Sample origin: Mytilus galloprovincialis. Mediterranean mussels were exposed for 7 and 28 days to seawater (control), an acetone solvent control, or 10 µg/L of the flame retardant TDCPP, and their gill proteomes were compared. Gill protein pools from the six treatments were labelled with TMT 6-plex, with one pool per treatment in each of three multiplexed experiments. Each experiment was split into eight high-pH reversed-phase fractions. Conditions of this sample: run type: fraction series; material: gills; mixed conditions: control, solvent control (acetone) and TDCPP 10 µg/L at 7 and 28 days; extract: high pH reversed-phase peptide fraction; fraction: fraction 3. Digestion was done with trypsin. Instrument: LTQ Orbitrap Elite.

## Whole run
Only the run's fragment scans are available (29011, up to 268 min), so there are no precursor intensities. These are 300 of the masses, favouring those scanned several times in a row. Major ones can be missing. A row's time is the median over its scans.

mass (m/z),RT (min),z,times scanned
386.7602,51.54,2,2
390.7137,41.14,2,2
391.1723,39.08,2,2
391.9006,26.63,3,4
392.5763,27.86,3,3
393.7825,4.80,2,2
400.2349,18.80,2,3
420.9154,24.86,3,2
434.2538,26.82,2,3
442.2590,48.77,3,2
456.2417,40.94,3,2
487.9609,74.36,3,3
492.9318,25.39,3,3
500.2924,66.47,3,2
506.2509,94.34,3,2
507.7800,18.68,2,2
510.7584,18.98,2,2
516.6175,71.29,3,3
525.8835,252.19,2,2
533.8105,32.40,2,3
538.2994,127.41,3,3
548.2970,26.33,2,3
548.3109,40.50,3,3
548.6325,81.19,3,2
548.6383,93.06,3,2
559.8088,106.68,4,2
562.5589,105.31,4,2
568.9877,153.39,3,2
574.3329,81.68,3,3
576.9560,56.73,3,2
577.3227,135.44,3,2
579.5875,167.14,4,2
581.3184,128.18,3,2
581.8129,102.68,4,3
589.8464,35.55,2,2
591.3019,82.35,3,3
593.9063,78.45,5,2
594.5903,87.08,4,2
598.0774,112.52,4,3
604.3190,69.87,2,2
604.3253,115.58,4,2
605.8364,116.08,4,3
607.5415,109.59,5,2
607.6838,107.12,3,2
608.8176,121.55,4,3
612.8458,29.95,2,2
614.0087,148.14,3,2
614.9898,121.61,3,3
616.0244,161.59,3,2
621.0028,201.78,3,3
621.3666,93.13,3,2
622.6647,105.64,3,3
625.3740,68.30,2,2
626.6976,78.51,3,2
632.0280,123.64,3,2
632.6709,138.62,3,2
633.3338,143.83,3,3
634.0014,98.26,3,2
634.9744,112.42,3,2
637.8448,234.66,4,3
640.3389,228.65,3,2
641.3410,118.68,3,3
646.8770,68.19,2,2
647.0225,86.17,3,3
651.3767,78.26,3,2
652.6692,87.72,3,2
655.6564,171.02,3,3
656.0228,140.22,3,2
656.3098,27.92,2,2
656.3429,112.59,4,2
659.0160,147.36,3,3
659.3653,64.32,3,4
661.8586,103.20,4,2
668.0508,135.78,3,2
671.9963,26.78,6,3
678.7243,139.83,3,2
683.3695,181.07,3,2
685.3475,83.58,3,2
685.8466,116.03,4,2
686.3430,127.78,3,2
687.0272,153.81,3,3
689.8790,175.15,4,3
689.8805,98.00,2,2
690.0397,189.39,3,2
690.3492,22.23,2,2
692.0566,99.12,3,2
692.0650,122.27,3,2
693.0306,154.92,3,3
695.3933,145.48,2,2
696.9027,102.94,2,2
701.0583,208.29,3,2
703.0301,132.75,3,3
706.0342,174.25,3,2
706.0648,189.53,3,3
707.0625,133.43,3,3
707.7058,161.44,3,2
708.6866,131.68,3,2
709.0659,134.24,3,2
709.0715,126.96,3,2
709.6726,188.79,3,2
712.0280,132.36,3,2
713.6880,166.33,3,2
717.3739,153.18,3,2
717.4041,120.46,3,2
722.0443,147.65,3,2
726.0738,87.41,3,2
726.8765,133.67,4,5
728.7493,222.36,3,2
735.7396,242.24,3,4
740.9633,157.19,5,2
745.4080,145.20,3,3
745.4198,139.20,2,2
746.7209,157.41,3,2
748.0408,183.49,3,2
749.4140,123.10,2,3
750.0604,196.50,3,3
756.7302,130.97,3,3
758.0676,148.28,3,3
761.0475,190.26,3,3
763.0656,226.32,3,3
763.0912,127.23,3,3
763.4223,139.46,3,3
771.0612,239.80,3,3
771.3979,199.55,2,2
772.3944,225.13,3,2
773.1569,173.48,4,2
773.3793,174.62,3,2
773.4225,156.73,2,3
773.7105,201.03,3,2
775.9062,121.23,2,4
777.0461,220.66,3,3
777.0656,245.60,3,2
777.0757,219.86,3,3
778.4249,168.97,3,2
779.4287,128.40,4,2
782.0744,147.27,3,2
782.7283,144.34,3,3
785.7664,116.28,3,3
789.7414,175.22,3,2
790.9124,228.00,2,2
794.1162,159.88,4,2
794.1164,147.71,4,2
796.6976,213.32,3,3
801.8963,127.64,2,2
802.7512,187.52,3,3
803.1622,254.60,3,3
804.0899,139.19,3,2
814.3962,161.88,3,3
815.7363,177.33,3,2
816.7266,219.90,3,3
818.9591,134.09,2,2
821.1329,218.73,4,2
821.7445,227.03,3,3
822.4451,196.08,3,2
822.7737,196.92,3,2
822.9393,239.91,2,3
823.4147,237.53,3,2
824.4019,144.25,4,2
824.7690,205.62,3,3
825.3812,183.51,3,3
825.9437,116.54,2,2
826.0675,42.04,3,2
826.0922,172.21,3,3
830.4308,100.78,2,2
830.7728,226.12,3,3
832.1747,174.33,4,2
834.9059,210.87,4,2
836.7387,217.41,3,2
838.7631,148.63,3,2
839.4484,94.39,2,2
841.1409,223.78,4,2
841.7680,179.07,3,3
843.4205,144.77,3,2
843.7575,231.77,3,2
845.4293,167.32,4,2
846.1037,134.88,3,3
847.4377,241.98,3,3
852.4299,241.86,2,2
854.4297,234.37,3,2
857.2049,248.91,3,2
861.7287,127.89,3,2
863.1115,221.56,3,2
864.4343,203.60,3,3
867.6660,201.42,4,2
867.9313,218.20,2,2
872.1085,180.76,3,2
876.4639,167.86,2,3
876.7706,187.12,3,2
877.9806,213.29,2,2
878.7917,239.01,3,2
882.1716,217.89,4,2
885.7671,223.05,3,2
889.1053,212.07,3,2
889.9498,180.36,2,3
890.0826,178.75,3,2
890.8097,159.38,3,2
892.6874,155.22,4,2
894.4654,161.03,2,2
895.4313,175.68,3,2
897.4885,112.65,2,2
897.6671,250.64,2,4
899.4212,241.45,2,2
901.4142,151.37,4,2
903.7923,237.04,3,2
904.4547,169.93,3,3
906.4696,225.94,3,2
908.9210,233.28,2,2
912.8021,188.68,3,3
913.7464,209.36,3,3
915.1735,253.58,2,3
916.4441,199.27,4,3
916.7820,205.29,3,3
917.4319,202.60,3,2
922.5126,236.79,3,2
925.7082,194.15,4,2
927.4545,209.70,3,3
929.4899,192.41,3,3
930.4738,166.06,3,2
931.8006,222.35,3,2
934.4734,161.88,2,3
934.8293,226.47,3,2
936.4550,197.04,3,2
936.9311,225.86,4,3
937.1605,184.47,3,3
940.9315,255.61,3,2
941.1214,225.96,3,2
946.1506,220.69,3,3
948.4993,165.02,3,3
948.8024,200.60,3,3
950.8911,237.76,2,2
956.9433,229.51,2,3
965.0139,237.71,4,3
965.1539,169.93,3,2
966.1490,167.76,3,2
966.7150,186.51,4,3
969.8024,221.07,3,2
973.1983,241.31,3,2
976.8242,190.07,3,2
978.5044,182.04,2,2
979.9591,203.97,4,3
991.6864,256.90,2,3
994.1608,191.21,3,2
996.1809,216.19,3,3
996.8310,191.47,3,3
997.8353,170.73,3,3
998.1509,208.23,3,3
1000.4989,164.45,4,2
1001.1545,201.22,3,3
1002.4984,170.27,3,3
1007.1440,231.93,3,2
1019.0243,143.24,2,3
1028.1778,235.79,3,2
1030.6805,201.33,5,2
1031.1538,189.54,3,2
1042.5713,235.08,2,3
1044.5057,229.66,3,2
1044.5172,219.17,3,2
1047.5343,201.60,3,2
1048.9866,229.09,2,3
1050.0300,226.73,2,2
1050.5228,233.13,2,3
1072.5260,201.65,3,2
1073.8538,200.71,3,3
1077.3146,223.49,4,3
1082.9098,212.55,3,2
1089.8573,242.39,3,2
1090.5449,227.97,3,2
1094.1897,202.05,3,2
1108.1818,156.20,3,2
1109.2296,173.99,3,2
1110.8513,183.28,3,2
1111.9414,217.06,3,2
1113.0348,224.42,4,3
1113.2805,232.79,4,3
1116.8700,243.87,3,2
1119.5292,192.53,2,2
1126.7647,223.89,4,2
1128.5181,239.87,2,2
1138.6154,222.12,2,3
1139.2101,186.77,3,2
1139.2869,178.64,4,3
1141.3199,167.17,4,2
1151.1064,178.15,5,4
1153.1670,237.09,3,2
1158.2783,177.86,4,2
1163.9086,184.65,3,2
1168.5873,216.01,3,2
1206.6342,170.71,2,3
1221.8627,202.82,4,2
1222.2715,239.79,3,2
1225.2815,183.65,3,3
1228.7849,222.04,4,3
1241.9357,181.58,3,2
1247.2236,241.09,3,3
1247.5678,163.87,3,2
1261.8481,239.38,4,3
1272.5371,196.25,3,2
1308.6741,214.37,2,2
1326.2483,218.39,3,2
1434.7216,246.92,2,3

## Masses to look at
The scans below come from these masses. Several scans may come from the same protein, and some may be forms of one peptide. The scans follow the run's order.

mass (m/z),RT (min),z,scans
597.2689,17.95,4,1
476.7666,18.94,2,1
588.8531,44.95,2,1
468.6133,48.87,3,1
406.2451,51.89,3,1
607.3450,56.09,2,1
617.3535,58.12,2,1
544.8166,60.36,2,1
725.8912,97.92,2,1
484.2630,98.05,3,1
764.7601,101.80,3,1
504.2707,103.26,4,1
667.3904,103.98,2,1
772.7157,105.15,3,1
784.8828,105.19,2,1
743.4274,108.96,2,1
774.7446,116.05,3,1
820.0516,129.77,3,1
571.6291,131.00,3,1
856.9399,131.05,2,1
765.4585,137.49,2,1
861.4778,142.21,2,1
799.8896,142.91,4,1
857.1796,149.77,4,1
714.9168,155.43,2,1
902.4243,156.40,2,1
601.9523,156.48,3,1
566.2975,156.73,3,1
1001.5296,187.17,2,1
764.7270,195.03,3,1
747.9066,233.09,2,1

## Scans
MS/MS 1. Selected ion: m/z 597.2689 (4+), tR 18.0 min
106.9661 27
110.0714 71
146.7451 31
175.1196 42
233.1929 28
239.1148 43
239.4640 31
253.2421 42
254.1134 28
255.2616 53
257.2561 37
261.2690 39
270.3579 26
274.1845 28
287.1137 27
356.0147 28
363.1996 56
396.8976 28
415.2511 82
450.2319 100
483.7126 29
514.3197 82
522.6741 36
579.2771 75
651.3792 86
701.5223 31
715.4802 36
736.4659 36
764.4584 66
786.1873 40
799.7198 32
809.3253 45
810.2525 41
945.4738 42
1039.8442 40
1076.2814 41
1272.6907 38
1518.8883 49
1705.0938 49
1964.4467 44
Peptide: unidentified

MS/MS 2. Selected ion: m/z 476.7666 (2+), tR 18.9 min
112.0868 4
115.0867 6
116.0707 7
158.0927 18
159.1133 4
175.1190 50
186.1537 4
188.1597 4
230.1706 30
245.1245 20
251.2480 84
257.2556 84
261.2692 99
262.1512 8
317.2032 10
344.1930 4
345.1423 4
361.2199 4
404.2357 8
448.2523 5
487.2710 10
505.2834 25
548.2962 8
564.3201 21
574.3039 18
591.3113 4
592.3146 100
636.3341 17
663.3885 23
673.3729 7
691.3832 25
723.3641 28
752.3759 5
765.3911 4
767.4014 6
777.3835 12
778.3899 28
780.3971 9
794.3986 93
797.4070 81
Peptide: (+229.16)-SSTSVSR (confidence 0.99)
From: Small ribosomal subunit protein eS19 (MGAL_10B044516, A0A8B6HL62)
Fragment annotation:
  592.3146 b4
  175.1190 y1
  230.1706 cleaved tag
  505.2834 b3
  691.3832 b5
  663.3885 a5
  564.3201 a4
  245.1245 y2-NH3
  574.3039 b4-H2O
  158.0927 y1-NH3
  636.3341 y6
  317.2032 b1
  487.2710 b3-H2O
  404.2357 b2
  262.1512 y2
  673.3729 b5-H2O
  448.2523 y4
  112.0868 immonium R-NH3
  344.1930 y3-NH3
  361.2199 y3

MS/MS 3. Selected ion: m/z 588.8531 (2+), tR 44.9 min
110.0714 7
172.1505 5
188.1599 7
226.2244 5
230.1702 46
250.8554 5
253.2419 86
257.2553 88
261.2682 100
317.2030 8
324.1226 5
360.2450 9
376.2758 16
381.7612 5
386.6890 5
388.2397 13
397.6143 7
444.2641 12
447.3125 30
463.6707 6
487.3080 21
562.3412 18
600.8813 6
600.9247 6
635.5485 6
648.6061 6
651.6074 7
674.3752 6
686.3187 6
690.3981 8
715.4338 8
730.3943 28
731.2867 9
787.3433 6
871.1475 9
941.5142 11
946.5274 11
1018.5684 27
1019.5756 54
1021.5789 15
Peptide: (+229.16)-SAVQN(+0.98)AK(+229.16) (confidence 0.99)
From: Acetyl-CoA hydrolase (MGAL_10B032800, A0A8B6EXG2)
Fragment annotation:
  230.1702 cleaved tag
  447.3125 y2
  730.3943 b5
  487.3080 b3
  562.3412 y3
  376.2758 y1
  388.2397 b2
  360.2450 a2
  317.2030 b1
  690.3981 y4

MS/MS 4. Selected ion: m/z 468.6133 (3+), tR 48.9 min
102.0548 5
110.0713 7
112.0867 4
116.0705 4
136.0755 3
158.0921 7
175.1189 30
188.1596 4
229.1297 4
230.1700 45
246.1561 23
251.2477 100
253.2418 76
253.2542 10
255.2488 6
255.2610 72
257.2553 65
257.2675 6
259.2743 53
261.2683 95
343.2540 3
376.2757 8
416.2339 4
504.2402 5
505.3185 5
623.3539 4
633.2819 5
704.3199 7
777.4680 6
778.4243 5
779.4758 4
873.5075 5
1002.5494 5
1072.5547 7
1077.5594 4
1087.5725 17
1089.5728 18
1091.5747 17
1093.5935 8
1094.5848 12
Peptide: (+229.16)-LK(+229.16)AEEEAR (confidence 0.90)
From: Cancer susceptibility candidate protein 1 (MGAL_10B002333, A0A8B6E1P8)
Fragment annotation:
  230.1700 cleaved tag
  175.1189 y1
  246.1561 y2
  158.0921 y1-NH3
  704.3199 y6
  633.2819 y5
  102.0548 immonium E
  504.2402 y4
  112.0867 immonium R-NH3
  229.1297 y2-NH3
  343.2540 b1

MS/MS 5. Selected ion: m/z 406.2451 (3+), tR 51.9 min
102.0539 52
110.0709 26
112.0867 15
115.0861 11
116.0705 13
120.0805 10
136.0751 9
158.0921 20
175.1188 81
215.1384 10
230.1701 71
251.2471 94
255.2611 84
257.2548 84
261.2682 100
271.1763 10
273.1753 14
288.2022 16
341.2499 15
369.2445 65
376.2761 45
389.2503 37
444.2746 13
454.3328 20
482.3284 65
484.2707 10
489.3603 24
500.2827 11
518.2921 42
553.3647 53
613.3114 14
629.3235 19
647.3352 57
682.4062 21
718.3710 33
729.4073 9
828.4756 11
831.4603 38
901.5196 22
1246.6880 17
Peptide: (+229.16)-RLAEETLR (confidence 0.99)
From: Laminin, gamma 1 (MGAL_10B079776, A0A8B6GPC6)
Fragment annotation:
  175.1188 y1
  230.1701 cleaved tag
  482.3284 b2-NH3
  647.3352 y5
  553.3647 b3-NH3
  102.0539 immonium E
  518.2921 y4
  831.4603 y7
  389.2503 y3
  718.3710 y6
  682.4062 b4-NH3
  158.0921 y1-NH3
  629.3235 y5-H2O
  288.2022 y2
  112.0867 immonium R-NH3
  828.4756 b5
  500.2827 y4-H2O
  271.1763 y2-NH3

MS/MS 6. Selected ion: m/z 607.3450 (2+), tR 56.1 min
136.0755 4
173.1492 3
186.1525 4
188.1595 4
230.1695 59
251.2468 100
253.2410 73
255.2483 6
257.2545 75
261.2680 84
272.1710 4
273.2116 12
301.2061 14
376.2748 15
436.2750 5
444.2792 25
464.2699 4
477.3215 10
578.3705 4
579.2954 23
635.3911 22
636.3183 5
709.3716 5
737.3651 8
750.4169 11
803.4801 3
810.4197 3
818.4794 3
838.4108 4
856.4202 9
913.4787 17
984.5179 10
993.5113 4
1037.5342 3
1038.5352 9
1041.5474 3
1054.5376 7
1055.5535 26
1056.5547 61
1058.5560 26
Peptide: (+229.16)-AYDGTTK(+229.16) (confidence 0.99)
From: Fibronectin type-III domain-containing protein (MGAL_10B064184, A0A8B6H5W1)
Fragment annotation:
  230.1695 cleaved tag
  579.2954 b3
  635.3911 y4
  913.4787 y6
  376.2748 y1
  301.2061 b1
  273.2116 a1
  750.4169 y5
  477.3215 y2
  737.3651 b5
  636.3183 b4
  709.3716 a5
  436.2750 a2
  838.4108 b6
  578.3705 y3
  136.0755 immonium Y
  464.2699 b2
  810.4197 a6

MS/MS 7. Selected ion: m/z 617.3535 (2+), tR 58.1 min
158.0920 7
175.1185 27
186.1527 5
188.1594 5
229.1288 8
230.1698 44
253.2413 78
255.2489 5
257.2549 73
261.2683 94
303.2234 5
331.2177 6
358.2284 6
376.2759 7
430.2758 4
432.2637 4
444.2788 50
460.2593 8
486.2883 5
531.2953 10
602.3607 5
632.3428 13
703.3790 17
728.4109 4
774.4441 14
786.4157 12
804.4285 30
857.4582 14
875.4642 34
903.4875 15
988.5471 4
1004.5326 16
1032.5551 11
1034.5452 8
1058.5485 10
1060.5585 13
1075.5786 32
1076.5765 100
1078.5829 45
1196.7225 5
Peptide: (+229.16)-TEATATAIAR (confidence 0.99)
From: Uncharacterized protein (MGAL_10B087800, A0A8B6HRU8)
Fragment annotation:
  230.1698 cleaved tag
  875.4642 b7
  804.4285 b6
  175.1185 y1
  703.3790 b5
  903.4875 y9
  774.4441 y8
  857.4582 b7-H2O
  632.3428 b4
  786.4157 b6-H2O
  531.2953 b3
  460.2593 b2
  229.1288 y2-NH3
  158.0920 y1-NH3
  331.2177 b1
  303.2234 a1
  602.3607 y6
  430.2758 y4
  432.2637 a2
  988.5471 b8

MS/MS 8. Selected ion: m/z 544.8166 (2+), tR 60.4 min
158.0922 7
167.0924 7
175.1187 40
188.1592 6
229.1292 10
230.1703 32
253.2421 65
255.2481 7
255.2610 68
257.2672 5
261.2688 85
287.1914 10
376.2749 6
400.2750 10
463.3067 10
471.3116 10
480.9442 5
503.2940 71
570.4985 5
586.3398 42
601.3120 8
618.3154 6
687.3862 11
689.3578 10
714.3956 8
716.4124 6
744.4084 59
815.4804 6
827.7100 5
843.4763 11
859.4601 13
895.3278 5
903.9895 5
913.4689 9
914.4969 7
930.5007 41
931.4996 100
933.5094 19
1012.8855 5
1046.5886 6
Peptide: (+229.16)-GIADTGVAR (confidence 0.99)
From: Antigen KI-67 (MGAL_10B066930, A0A8B6CXX8)
Fragment annotation:
  503.2940 y5
  744.4084 b6
  586.3398 b4
  175.1187 y1
  230.1703 cleaved tag
  843.4763 b7
  687.3862 b5
  229.1292 y2-NH3
  287.1914 b1
  471.3116 b3
  689.3578 y7
  400.2750 b2
  158.0922 y1-NH3
  815.4804 a7
  618.3154 y6
  716.4124 a6

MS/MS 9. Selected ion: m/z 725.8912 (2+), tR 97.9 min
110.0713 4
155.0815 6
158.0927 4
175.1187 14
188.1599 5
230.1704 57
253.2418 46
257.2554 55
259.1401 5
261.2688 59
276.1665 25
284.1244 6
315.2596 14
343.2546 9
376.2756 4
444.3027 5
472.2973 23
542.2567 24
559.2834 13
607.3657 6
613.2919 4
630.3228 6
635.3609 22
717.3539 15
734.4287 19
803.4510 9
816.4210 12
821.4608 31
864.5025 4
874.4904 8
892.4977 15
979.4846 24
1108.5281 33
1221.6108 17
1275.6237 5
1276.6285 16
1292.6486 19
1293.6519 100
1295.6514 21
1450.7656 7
Peptide: (+229.16)-IEYVSAPGETR (confidence 0.99)
From: Uncharacterized protein (MGAL_10B087800, A0A8B6HRU8)
Fragment annotation:
  230.1704 cleaved tag
  1108.5281 y10
  821.4608 b5
  276.1665 y2
  542.2567 y5-NH3
  979.4846 y9
  472.2973 b2
  635.3609 b3
  734.4287 b4
  892.4977 b6
  717.3539 y7
  315.2596 a1
  175.1187 y1
  559.2834 y5
  816.4210 y8
  803.4510 b5-H2O
  343.2546 b1
  874.4904 b6-H2O
  1450.7656 prec
  607.3657 a3
  284.1244 internal-PGE
  630.3228 y6
  155.0815 internal-PG
  259.1401 y2-NH3
  444.3027 a2
  864.5025 a6
  158.0927 y1-NH3
  613.2919 y6-NH3

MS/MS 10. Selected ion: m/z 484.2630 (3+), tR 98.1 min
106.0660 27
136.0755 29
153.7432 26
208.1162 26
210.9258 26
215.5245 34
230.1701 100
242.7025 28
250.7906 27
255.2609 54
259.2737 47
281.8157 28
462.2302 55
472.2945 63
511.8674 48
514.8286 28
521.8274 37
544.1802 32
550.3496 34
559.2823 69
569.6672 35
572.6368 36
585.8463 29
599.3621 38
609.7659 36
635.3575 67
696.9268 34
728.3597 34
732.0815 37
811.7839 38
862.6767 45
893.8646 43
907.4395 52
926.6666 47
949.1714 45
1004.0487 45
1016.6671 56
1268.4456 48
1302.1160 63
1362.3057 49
Same neutral mass as scan 9, at another charge and at about the same time. The peaks in common include that scan's b2, b3 and y5.
Peptide: (+229.16)-IEYVSAPGETR (confidence 0.90)
From: Uncharacterized protein (MGAL_10B087800, A0A8B6HRU8)
Fragment annotation:
  230.1701 cleaved tag
  559.2823 y5
  635.3575 b3
  472.2945 b2
  462.2302 y4
  136.0755 immonium Y

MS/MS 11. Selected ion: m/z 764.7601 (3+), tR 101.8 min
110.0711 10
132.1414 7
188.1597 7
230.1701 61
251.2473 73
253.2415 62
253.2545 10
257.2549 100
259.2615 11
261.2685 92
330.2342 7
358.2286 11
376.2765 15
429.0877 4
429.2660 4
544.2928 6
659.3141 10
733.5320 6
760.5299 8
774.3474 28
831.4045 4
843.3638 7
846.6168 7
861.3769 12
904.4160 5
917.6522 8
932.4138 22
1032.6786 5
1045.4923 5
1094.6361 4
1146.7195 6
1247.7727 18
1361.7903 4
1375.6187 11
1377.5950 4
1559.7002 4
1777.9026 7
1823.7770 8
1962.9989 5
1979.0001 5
Peptide: (+229.16)-QADDDSALTNDALK(+229.16)K(+229.16) (confidence 0.99)
From: Laminin, gamma 1 (MGAL_10B079776, A0A8B6GPC6)
Fragment annotation:
  230.1701 cleaved tag
  774.3474 b5
  932.4138 b7
  1247.7727 y7
  376.2765 y1
  861.3769 b6
  1375.6187 b11
  358.2286 b1
  659.3141 b4
  917.6522 y4
  843.3638 b6-H2O
  846.6168 y3
  330.2342 a1
  544.2928 b3
  733.5320 y2
  1146.7195 y6
  1045.4923 b8
  1032.6786 y5
  904.4160 a7
  429.2660 b2

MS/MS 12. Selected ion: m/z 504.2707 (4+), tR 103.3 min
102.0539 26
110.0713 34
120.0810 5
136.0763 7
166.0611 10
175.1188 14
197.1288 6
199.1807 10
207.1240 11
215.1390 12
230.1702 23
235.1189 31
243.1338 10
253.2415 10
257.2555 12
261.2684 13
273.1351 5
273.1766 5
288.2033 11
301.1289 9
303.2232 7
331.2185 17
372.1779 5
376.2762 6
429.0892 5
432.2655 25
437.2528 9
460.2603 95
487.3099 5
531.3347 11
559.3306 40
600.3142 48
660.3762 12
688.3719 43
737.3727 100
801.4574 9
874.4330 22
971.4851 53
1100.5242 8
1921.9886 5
Peptide: (+229.16)-TEVELLEPHHYVYR (confidence 0.99)
From: Glycogen [starch] synthase (MGAL_10B011801, A0A8B6G054)
Fragment annotation:
  737.3727 y5
  460.2603 b2
  971.4851 y7
  600.3142 y4
  688.3719 b4
  559.3306 b3
  110.0713 immonium H
  235.1189 internal-PH
  102.0539 immonium E
  432.2655 a2
  230.1702 cleaved tag
  874.4330 y6
  331.2185 b1
  175.1188 y1
  215.1390 internal-EL-CO
  660.3762 a4
  531.3347 a3
  207.1240 internal-PH-CO
  243.1338 internal-EL
  301.1289 internal-HY
  801.4574 b5
  437.2528 y3
  1100.5242 y8
  136.0763 immonium Y
  303.2232 a1
  372.1779 internal-PHH
  273.1351 internal-HY-CO

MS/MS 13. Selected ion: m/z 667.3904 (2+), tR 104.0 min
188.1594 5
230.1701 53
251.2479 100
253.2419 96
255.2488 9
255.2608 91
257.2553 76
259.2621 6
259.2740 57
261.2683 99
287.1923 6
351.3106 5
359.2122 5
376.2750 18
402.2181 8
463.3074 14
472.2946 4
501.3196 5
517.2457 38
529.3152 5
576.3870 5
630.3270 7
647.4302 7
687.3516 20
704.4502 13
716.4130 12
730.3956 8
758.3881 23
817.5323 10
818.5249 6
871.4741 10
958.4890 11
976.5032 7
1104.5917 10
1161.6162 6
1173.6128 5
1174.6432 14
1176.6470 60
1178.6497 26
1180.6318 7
Peptide: (+229.16)-GDDLGALSK(+229.16) (confidence 0.99)
From: RIIa domain-containing protein (MGAL_10B078375, A0A8B6C694)
Fragment annotation:
  230.1701 cleaved tag
  517.2457 b3
  758.3881 b6
  687.3516 b5
  376.2750 y1
  463.3074 y2
  704.4502 y5
  817.5323 y6
  871.4741 b7
  730.3956 a6
  402.2181 b2
  630.3270 b4
  647.4302 y4
  287.1923 b1
  576.3870 y3

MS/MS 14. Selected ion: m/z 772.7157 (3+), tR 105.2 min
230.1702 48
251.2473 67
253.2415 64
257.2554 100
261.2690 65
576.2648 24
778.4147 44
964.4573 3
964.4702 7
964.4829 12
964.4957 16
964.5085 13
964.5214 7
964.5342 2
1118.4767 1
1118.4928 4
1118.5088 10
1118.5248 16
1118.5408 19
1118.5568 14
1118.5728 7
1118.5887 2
Peptide: (+229.16)-DAC(+57.02)VTVGEGPHWDEASK(+229.16) (confidence 0.90)
From: Regucalcin (MGAL_10B087302, A0A8B6HEL4)
Fragment annotation:
  230.1702 cleaved tag
  778.4147 y5
  576.2648 b3
  1118.5408 b9
  964.4957 y6

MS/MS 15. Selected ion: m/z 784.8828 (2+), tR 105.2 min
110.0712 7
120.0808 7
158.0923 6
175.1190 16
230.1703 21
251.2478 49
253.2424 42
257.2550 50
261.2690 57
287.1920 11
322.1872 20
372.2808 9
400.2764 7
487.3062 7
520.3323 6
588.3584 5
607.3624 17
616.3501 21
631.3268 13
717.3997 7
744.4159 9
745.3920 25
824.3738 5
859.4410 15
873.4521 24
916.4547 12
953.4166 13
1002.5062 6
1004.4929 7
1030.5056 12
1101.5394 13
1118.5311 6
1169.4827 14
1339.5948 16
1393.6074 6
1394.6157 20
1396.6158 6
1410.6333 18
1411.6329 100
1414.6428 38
Peptide: (+229.16)-GISEEQMNEFR (confidence 0.99)
From: Actinin alpha (MGAL_10B074205, A0A8B6H3U1)
Fragment annotation:
  745.3920 b5
  873.4521 b6
  616.3501 b4
  230.1703 cleaved tag
  322.1872 y2
  175.1190 y1
  1169.4827 y9
  953.4166 y7
  287.1920 b1
  372.2808 a2
  400.2764 b2
  487.3062 b3
  120.0808 immonium F
  1004.4929 b7
  717.3997 a5
  1118.5311 b8
  158.0923 y1-NH3
  588.3584 a4
  824.3738 y6

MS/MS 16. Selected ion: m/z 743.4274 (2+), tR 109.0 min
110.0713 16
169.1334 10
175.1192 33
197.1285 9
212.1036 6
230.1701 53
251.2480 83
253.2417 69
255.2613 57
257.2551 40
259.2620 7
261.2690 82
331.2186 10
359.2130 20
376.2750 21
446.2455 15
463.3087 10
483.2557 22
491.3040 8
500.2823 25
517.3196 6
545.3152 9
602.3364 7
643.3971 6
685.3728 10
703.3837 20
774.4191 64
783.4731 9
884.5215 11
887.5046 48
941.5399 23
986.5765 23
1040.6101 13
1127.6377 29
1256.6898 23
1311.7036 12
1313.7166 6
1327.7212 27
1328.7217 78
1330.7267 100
Peptide: (+229.16)-ESVGTALVPVER (confidence 0.99)
From: Solute carrier family 8 (Sodium/calcium exchanger) (MGAL_10B078972, A0A8B6D566)
Fragment annotation:
  774.4191 b6
  230.1701 cleaved tag
  887.5046 b7
  175.1192 y1
  1127.6377 y11
  500.2823 y4
  941.5399 y9
  986.5765 b8
  483.2557 y4-NH3
  359.2130 b1
  703.3837 b5
  446.2455 b2
  1040.6101 y10
  884.5215 y8
  331.2186 a1
  685.3728 b5-H2O
  783.4731 y7
  545.3152 b3
  602.3364 b4
  517.3196 a3

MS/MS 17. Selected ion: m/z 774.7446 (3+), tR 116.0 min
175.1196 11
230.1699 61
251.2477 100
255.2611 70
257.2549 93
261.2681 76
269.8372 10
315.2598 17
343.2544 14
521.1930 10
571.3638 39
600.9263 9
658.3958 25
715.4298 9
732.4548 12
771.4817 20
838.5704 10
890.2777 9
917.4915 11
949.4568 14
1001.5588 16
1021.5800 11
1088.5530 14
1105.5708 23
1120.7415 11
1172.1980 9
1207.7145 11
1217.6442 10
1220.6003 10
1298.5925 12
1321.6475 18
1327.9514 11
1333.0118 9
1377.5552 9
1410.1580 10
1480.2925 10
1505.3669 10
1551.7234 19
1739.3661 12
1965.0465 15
Peptide: (+229.16)-ILDSITETDGNSDEAK(+229.16)R (confidence 0.99)
From: Polycystin 2 (MGAL_10B002191, A0A8B6EJ51)
Fragment annotation:
  230.1699 cleaved tag
  571.3638 b3
  658.3958 b4
  1105.5708 y8
  771.4817 b5
  1551.7234 y12
  1321.6475 y10
  315.2598 a1
  1001.5588 b7
  343.2544 b1
  1088.5530 y8-NH3
  732.4548 y4
  917.4915 y6-NH3
  175.1196 y1
  1220.6003 y9
  1217.6442 b9
  715.4298 y4-NH3

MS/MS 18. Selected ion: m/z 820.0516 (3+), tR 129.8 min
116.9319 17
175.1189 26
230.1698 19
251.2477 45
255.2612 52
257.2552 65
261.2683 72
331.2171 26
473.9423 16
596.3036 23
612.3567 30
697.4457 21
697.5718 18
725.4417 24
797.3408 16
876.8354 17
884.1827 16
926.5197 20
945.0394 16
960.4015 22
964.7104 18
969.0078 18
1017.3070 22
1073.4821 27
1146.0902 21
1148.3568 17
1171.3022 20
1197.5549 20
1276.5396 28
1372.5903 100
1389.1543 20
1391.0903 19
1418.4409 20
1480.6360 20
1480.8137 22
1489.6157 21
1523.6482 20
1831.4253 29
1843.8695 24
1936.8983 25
Peptide: (+229.16)-TPPSISNC(+57.02)PSDLYEYSQDR (confidence 0.99)
From: Uncharacterized protein (MGAL_10B087800, A0A8B6HRU8)
Fragment annotation:
  1372.5903 y11
  612.3567 b4
  1073.4821 y8
  331.2171 b1
  175.1189 y1
  1936.8983 b15-NH3
  725.4417 b5
  596.3036 internal-PPSISN
  960.4015 y7
  697.4457 a5
  926.5197 b7
  230.1698 cleaved tag
  797.3408 y6

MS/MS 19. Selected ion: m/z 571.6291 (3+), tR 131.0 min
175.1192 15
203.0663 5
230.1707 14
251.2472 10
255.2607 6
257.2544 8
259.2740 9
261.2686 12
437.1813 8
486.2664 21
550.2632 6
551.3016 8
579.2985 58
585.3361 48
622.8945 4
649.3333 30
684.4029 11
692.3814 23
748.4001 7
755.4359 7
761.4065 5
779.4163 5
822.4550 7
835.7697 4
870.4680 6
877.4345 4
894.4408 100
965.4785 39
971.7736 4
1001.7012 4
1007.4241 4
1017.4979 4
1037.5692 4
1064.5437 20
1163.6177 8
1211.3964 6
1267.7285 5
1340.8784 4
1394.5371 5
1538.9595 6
Peptide: (+229.16)-YGELSDAVVIM(+15.99)DR (confidence 0.99)
From: RNA-binding protein Musashi (MGAL_10B036119, A0A8B6D2Y9)
Fragment annotation:
  894.4408 b6
  579.2985 b3
  585.3361 y5-CH4SO
  965.4785 b7
  649.3333 y5
  692.3814 b4
  486.2664 y4-CH4SO
  1064.5437 b8
  175.1192 y1
  230.1707 cleaved tag
  684.4029 y6-CH4SO
  551.3016 a3
  437.1813 y3
  1163.6177 b9
  748.4001 y6
  755.4359 y7-CH4SO
  550.2632 y4
  870.4680 y8-CH4SO
  203.0663 internal-SD
  761.4065 b5-H2O
  779.4163 b5

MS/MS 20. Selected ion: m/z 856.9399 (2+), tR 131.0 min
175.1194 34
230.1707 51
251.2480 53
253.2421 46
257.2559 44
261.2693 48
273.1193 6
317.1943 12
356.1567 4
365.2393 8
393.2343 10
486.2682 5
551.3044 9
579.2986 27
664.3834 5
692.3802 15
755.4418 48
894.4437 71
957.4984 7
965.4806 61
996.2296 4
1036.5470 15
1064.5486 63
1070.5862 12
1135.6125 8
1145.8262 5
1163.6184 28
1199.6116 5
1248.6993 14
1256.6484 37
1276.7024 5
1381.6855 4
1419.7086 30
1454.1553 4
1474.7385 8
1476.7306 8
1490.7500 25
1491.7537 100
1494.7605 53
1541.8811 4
Same neutral mass as scan 19, in a different charge state and at about the same time. The peaks in common include that scan's b3, b4, b6, b7, b8, b9 and y1.
Peptide: (+229.16)-YGELSDAVVIM(+15.99)DR (confidence 0.99)
From: RNA-binding protein Musashi (MGAL_10B036119, A0A8B6D2Y9)
Fragment annotation:
  894.4437 b6
  1064.5486 b8
  965.4806 b7
  230.1707 cleaved tag
  755.4418 y7-CH4SO
  1256.6484 y12-CH4SO
  175.1194 y1
  1163.6184 b9
  579.2986 b3
  692.3802 b4
  1036.5470 a8
  1248.6993 a10
  1070.5862 y10-CH4SO
  393.2343 b1
  551.3044 a3
  365.2393 a1
  957.4984 y9-CH4SO
  273.1193 y2-NH3
  486.2682 y4-CH4SO
  1276.7024 b10

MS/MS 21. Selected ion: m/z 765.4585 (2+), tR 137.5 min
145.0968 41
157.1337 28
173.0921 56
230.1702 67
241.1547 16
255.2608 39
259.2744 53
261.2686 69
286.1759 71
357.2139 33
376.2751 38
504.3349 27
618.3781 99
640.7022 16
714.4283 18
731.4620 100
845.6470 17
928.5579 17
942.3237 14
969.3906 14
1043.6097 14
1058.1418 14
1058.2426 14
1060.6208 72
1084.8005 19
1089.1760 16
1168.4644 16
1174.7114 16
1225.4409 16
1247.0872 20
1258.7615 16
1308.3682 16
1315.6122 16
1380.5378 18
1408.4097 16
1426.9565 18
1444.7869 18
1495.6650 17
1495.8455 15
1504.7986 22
Peptide: TAIAIDTIINQK(+229.16) (confidence 0.99)
From: ATP synthase subunit alpha (MGAL_10B056553, A0A8B6CRC1)
Fragment annotation:
  731.4620 y4
  618.3781 y3
  1060.6208 y7
  286.1759 b3
  230.1702 cleaved tag
  173.0921 b2
  145.0968 a2
  376.2751 y1
  357.2139 b4
  504.3349 y2
  714.4283 y4-NH3

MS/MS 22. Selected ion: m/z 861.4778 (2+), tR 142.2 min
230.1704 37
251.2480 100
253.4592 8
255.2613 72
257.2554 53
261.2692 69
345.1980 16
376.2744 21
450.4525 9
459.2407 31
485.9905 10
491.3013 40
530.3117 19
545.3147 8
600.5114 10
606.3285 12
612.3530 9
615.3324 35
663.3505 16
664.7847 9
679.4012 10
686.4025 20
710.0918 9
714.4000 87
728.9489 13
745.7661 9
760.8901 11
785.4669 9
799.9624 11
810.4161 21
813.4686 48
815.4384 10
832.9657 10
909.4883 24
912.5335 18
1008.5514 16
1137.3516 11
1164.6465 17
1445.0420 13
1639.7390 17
Peptide: (+229.16)-DNVGVVVFGN(+0.98)DK(+229.16) (confidence 0.99)
From: ATP synthase subunit alpha (MGAL_10B056553, A0A8B6CRC1)
Fragment annotation:
  714.4000 b5
  813.4686 b6
  491.3013 y2
  230.1704 cleaved tag
  615.3324 b4
  459.2407 b2
  909.4883 y6
  810.4161 y5
  376.2744 y1
  686.4025 a5
  530.3117 a3
  912.5335 b7
  1164.6465 y9
  663.3505 y4
  345.1980 b1
  1008.5514 y7
  606.3285 y3
  785.4669 a6
  545.3147 y8-H2O^2

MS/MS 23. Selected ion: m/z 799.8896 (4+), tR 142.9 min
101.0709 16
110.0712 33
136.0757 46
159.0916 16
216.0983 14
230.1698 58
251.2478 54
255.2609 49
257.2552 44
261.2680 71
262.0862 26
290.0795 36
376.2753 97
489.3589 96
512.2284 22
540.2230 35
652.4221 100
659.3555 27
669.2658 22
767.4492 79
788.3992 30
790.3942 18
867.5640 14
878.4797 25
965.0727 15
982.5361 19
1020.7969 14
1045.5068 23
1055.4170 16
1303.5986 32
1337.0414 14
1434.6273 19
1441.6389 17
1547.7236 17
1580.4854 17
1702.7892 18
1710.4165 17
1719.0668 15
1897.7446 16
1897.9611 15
Peptide: C(+57.02)EIHEEWAEGK(+229.16)EDMLQSQDYLK(+229.16) (confidence 0.90)
From: Actinin alpha (MGAL_10B074205, A0A8B6H3U1)
Fragment annotation:
  652.4221 y3
  376.2753 y1
  489.3589 y2
  767.4492 y4
  230.1698 cleaved tag
  136.0757 immonium Y
  290.0795 b2
  540.2230 b4
  110.0712 immonium H
  659.3555 internal-GK(+229.16)ED
  262.0862 a2
  878.4797 y5-NH3
  512.2284 a4
  669.2658 b5
  982.5361 y6
  1055.4170 b8
  159.0916 immonium W
  101.0709 immonium Q
  216.0983 internal-QS

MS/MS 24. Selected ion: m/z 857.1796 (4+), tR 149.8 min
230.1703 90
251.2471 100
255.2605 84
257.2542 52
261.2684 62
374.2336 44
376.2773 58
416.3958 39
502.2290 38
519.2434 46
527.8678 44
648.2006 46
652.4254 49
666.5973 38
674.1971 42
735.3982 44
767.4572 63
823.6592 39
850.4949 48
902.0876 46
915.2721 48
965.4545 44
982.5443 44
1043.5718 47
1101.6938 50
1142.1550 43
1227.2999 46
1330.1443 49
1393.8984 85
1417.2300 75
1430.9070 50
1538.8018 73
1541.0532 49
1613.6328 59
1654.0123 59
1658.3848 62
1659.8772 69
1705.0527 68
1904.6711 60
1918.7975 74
Relative to scan 23, this peptide measures about 229.16 Da heavier. Recurring here: that scan's y1, y3, y4 and y6. Moved by the same mass: that scan's b2 to 519.2434.
Peptide: (+229.16)-C(+57.02)EIHEEWAEGK(+229.16)EDMLQSQDYLK(+229.16) (confidence 0.60); anything else (confidence 0.40)
From: Actinin alpha (MGAL_10B074205, A0A8B6H3U1), if the peptide is right
Fragment annotation:
  230.1703 cleaved tag
  767.4572 y4
  376.2773 y1
  652.4254 y3
  1330.1443 b18^2
  519.2434 b2
  982.5443 y6

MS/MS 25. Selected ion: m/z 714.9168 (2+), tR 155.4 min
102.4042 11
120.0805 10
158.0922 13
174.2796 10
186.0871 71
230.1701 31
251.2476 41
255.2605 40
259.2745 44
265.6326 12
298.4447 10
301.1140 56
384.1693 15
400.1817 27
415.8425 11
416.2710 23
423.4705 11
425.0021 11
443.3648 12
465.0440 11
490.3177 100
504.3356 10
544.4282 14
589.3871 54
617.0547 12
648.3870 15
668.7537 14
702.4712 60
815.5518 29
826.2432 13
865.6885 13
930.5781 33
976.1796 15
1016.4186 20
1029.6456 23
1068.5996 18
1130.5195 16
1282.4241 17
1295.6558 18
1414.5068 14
Peptide: NADVVDILVGGK(+229.16) (confidence 0.99)
From: Uncharacterized protein (MGAL_10B087800, A0A8B6HRU8)
Fragment annotation:
  490.3177 y3
  186.0871 b2
  702.4712 y5
  301.1140 b3
  589.3871 y4
  930.5781 y7
  230.1701 cleaved tag
  815.5518 y6
  400.1817 b4
  1029.6456 y8
  416.2710 y2-NH3
  158.0922 a2

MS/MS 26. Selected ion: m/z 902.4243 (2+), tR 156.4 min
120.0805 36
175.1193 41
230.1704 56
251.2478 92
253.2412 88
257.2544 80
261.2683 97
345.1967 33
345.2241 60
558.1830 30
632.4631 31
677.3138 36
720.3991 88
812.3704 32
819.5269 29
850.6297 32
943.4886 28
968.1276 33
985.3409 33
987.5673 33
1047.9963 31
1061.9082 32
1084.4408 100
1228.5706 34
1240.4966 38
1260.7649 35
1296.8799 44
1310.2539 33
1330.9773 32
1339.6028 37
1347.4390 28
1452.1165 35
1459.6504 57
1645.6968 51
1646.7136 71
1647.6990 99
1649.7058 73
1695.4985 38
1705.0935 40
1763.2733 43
Peptide: (+229.16)-DC(+57.02)ATYEDFVEGLR (confidence 0.99)
From: Sulfhydryl light chain (MGAL_10B060016, A0A8B6FY03)
Fragment annotation:
  1084.4408 b7
  720.3991 y6
  345.2241 y3
  1459.6504 b10
  230.1704 cleaved tag
  175.1193 y1
  677.3138 b4
  120.0805 immonium F
  1228.5706 y10
  345.1967 b1

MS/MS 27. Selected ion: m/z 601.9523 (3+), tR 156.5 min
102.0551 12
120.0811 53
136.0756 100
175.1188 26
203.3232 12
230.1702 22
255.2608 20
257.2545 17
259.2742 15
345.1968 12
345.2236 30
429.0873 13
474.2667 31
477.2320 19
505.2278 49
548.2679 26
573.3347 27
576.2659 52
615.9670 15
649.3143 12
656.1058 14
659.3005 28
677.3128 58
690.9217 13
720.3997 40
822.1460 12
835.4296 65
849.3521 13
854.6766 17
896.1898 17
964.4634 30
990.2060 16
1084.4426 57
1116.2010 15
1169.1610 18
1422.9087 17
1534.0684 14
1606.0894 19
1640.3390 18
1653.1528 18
The same neutral mass as scan 26, in a different charge state and at about the same time. The peaks in common include that scan's b1, b4, b7, y1, y3 and y6.
Peptide: (+229.16)-DC(+57.02)ATYEDFVEGLR (confidence 0.99)
From: Sulfhydryl light chain (MGAL_10B060016, A0A8B6FY03)
Fragment annotation:
  136.0756 immonium Y
  835.4296 y7
  677.3128 b4
  1084.4426 b7
  120.0811 immonium F
  576.2659 b3
  505.2278 b2
  720.3997 y6
  474.2667 y4
  345.2236 y3
  964.4634 y8
  659.3005 b4-H2O
  573.3347 y5
  175.1188 y1
  548.2679 a3
  230.1702 cleaved tag
  477.2320 a2
  102.0551 immonium E
  345.1968 b1
  649.3143 a4

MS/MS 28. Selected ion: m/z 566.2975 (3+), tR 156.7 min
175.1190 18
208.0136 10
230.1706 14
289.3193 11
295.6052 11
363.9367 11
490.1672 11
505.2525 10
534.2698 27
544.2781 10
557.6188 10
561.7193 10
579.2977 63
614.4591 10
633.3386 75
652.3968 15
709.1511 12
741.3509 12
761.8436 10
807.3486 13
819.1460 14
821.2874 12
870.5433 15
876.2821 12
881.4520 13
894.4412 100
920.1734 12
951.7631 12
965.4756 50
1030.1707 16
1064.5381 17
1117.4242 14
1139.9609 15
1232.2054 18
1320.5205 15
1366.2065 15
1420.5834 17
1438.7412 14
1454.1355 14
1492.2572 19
Relative to scan 20, this peptide measures about 15.99 Da lighter. The peaks in common include that scan's b3, b6, b7, b8 and y1.
Peptide: (+229.16)-YGELSDAVVIMDR (confidence 0.99)
From: RNA-binding protein Musashi (MGAL_10B036119, A0A8B6D2Y9)
Fragment annotation:
  894.4412 b6
  633.3386 y5
  579.2977 b3
  965.4756 b7
  534.2698 y4
  175.1190 y1
  1064.5381 b8
  230.1706 cleaved tag

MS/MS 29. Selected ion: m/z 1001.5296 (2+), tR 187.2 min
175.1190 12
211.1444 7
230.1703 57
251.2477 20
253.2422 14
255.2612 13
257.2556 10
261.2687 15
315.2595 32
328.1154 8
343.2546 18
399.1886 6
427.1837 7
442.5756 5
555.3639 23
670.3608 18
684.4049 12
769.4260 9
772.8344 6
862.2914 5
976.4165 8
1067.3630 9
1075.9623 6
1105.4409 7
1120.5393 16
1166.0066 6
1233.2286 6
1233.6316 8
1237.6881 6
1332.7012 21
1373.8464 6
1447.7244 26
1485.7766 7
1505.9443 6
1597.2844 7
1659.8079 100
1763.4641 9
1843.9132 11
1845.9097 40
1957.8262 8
Peptide: (+229.16)-LPDDVLFC(+57.02)EEPLVAR (confidence 0.99)
From: Cancer susceptibility candidate protein 1 (MGAL_10B002333, A0A8B6E1P8)
Fragment annotation:
  1659.8079 y14
  230.1703 cleaved tag
  315.2595 a1
  555.3639 y5
  1332.7012 y11
  670.3608 b4
  343.2546 b1
  1120.5393 y9
  175.1190 y1
  684.4049 y6
  769.4260 b5
  1233.6316 y10
  328.1154 internal-PDD
  211.1444 internal-PL
  427.1837 internal-PDDV

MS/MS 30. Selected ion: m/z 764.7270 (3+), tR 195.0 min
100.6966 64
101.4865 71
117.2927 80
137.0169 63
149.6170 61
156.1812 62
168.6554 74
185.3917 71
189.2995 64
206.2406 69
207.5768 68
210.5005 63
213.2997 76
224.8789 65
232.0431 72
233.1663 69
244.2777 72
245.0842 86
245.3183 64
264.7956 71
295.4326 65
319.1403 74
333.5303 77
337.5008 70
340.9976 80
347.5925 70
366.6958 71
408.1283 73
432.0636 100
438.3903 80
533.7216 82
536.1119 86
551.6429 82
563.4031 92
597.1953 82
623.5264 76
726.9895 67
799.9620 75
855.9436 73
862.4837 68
Peptide: none found

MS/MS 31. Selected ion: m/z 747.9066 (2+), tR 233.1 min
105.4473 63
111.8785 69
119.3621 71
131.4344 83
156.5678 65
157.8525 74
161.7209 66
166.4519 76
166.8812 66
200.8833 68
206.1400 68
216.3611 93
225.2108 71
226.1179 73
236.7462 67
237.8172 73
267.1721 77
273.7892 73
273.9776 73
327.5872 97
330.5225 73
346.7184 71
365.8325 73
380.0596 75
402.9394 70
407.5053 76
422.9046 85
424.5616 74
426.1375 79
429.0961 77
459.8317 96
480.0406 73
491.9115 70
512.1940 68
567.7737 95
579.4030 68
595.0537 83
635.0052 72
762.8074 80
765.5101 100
Peptide: no peptide assigned

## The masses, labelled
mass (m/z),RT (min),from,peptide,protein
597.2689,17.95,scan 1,unassigned,-
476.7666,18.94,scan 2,(+229.16)-SSTSVSR,Small ribosomal subunit protein eS19 (A0A8B6HL62)
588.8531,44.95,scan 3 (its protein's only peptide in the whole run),(+229.16)-SAVQN(+0.98)AK(+229.16),Acetyl-CoA hydrolase (A0A8B6EXG2) (rests on one peptide)
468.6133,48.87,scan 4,(+229.16)-LK(+229.16)AEEEAR,Cancer susceptibility candidate protein 1 (A0A8B6E1P8)
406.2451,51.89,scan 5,(+229.16)-RLAEETLR,"Laminin, gamma 1 (A0A8B6GPC6)"
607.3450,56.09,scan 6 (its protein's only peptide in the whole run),(+229.16)-AYDGTTK(+229.16),Fibronectin type-III domain-containing protein (A0A8B6H5W1) (rests on one peptide)
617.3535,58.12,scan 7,(+229.16)-TEATATAIAR,Uncharacterized protein (A0A8B6HRU8)
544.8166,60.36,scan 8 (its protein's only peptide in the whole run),(+229.16)-GIADTGVAR,Antigen KI-67 (A0A8B6CXX8) (rests on one peptide)
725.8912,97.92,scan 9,(+229.16)-IEYVSAPGETR,Uncharacterized protein (A0A8B6HRU8)
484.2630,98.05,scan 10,(+229.16)-IEYVSAPGETR,Uncharacterized protein (A0A8B6HRU8)
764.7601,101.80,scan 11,(+229.16)-QADDDSALTNDALK(+229.16)K(+229.16),"Laminin, gamma 1 (A0A8B6GPC6)"
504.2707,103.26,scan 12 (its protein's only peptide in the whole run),(+229.16)-TEVELLEPHHYVYR,Glycogen [starch] synthase (A0A8B6G054) (rests on one peptide)
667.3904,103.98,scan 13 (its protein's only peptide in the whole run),(+229.16)-GDDLGALSK(+229.16),RIIa domain-containing protein (A0A8B6C694) (rests on one peptide)
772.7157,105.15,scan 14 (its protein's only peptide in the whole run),(+229.16)-DAC(+57.02)VTVGEGPHWDEASK(+229.16),Regucalcin (A0A8B6HEL4) (rests on one peptide)
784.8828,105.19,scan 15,(+229.16)-GISEEQMNEFR,Actinin alpha (A0A8B6H3U1)
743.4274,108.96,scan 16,(+229.16)-ESVGTALVPVER,Solute carrier family 8 (Sodium/calcium exchanger) (A0A8B6D566)
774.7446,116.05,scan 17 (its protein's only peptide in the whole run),(+229.16)-ILDSITETDGNSDEAK(+229.16)R,Polycystin 2 (A0A8B6EJ51) (rests on one peptide)
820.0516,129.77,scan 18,(+229.16)-TPPSISNC(+57.02)PSDLYEYSQDR,Uncharacterized protein (A0A8B6HRU8)
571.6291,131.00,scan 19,(+229.16)-YGELSDAVVIM(+15.99)DR,RNA-binding protein Musashi (A0A8B6D2Y9)
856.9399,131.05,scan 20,(+229.16)-YGELSDAVVIM(+15.99)DR,RNA-binding protein Musashi (A0A8B6D2Y9)
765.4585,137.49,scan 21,TAIAIDTIINQK(+229.16),ATP synthase subunit alpha (A0A8B6CRC1)
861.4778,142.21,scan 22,(+229.16)-DNVGVVVFGN(+0.98)DK(+229.16),ATP synthase subunit alpha (A0A8B6CRC1)
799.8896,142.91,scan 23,C(+57.02)EIHEEWAEGK(+229.16)EDMLQSQDYLK(+229.16),Actinin alpha (A0A8B6H3U1)
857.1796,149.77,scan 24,(+229.16)-C(+57.02)EIHEEWAEGK(+229.16)EDMLQSQDYLK(+229.16) (uncertain),"Actinin alpha (A0A8B6H3U1), if the peptide is right"
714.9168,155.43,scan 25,NADVVDILVGGK(+229.16),Uncharacterized protein (A0A8B6HRU8)
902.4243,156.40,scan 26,(+229.16)-DC(+57.02)ATYEDFVEGLR,Sulfhydryl light chain (A0A8B6FY03)
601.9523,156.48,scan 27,(+229.16)-DC(+57.02)ATYEDFVEGLR,Sulfhydryl light chain (A0A8B6FY03)
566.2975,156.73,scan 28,(+229.16)-YGELSDAVVIMDR,RNA-binding protein Musashi (A0A8B6D2Y9)
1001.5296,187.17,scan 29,(+229.16)-LPDDVLFC(+57.02)EEPLVAR,Cancer susceptibility candidate protein 1 (A0A8B6E1P8)
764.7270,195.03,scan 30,unassigned,-
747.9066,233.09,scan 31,unassigned,-

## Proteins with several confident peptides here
- Scans 4 and 29: 2 peptides of Cancer susceptibility candidate protein 1 (MGAL_10B002333, A0A8B6E1P8). These scans cover residues 20-27 and 452-466 of its 797 residues.
- Scans 5 and 11: 2 peptides of Laminin, gamma 1 (MGAL_10B079776, A0A8B6GPC6). These scans cover residues 1242-1249 and 1512-1526 of its 1643 residues.
- Scans 7, 9, 10, 18 and 25: 4 peptides of Uncharacterized protein (MGAL_10B087800, A0A8B6HRU8). These scans cover residues 255-276, 1267-1277 and 2674-2692 of its 2948 residues.
- Scans 15 and 23: 2 peptides of Actinin alpha (MGAL_10B074205, A0A8B6H3U1). These scans cover residues 213-234 and 551-561 of its 701 residues. Scan 24 may belong here too.
- Scans 21 and 22: 2 peptides of ATP synthase subunit alpha (MGAL_10B056553, A0A8B6CRC1). These scans cover residues 110-121 and 217-228 of its 551 residues.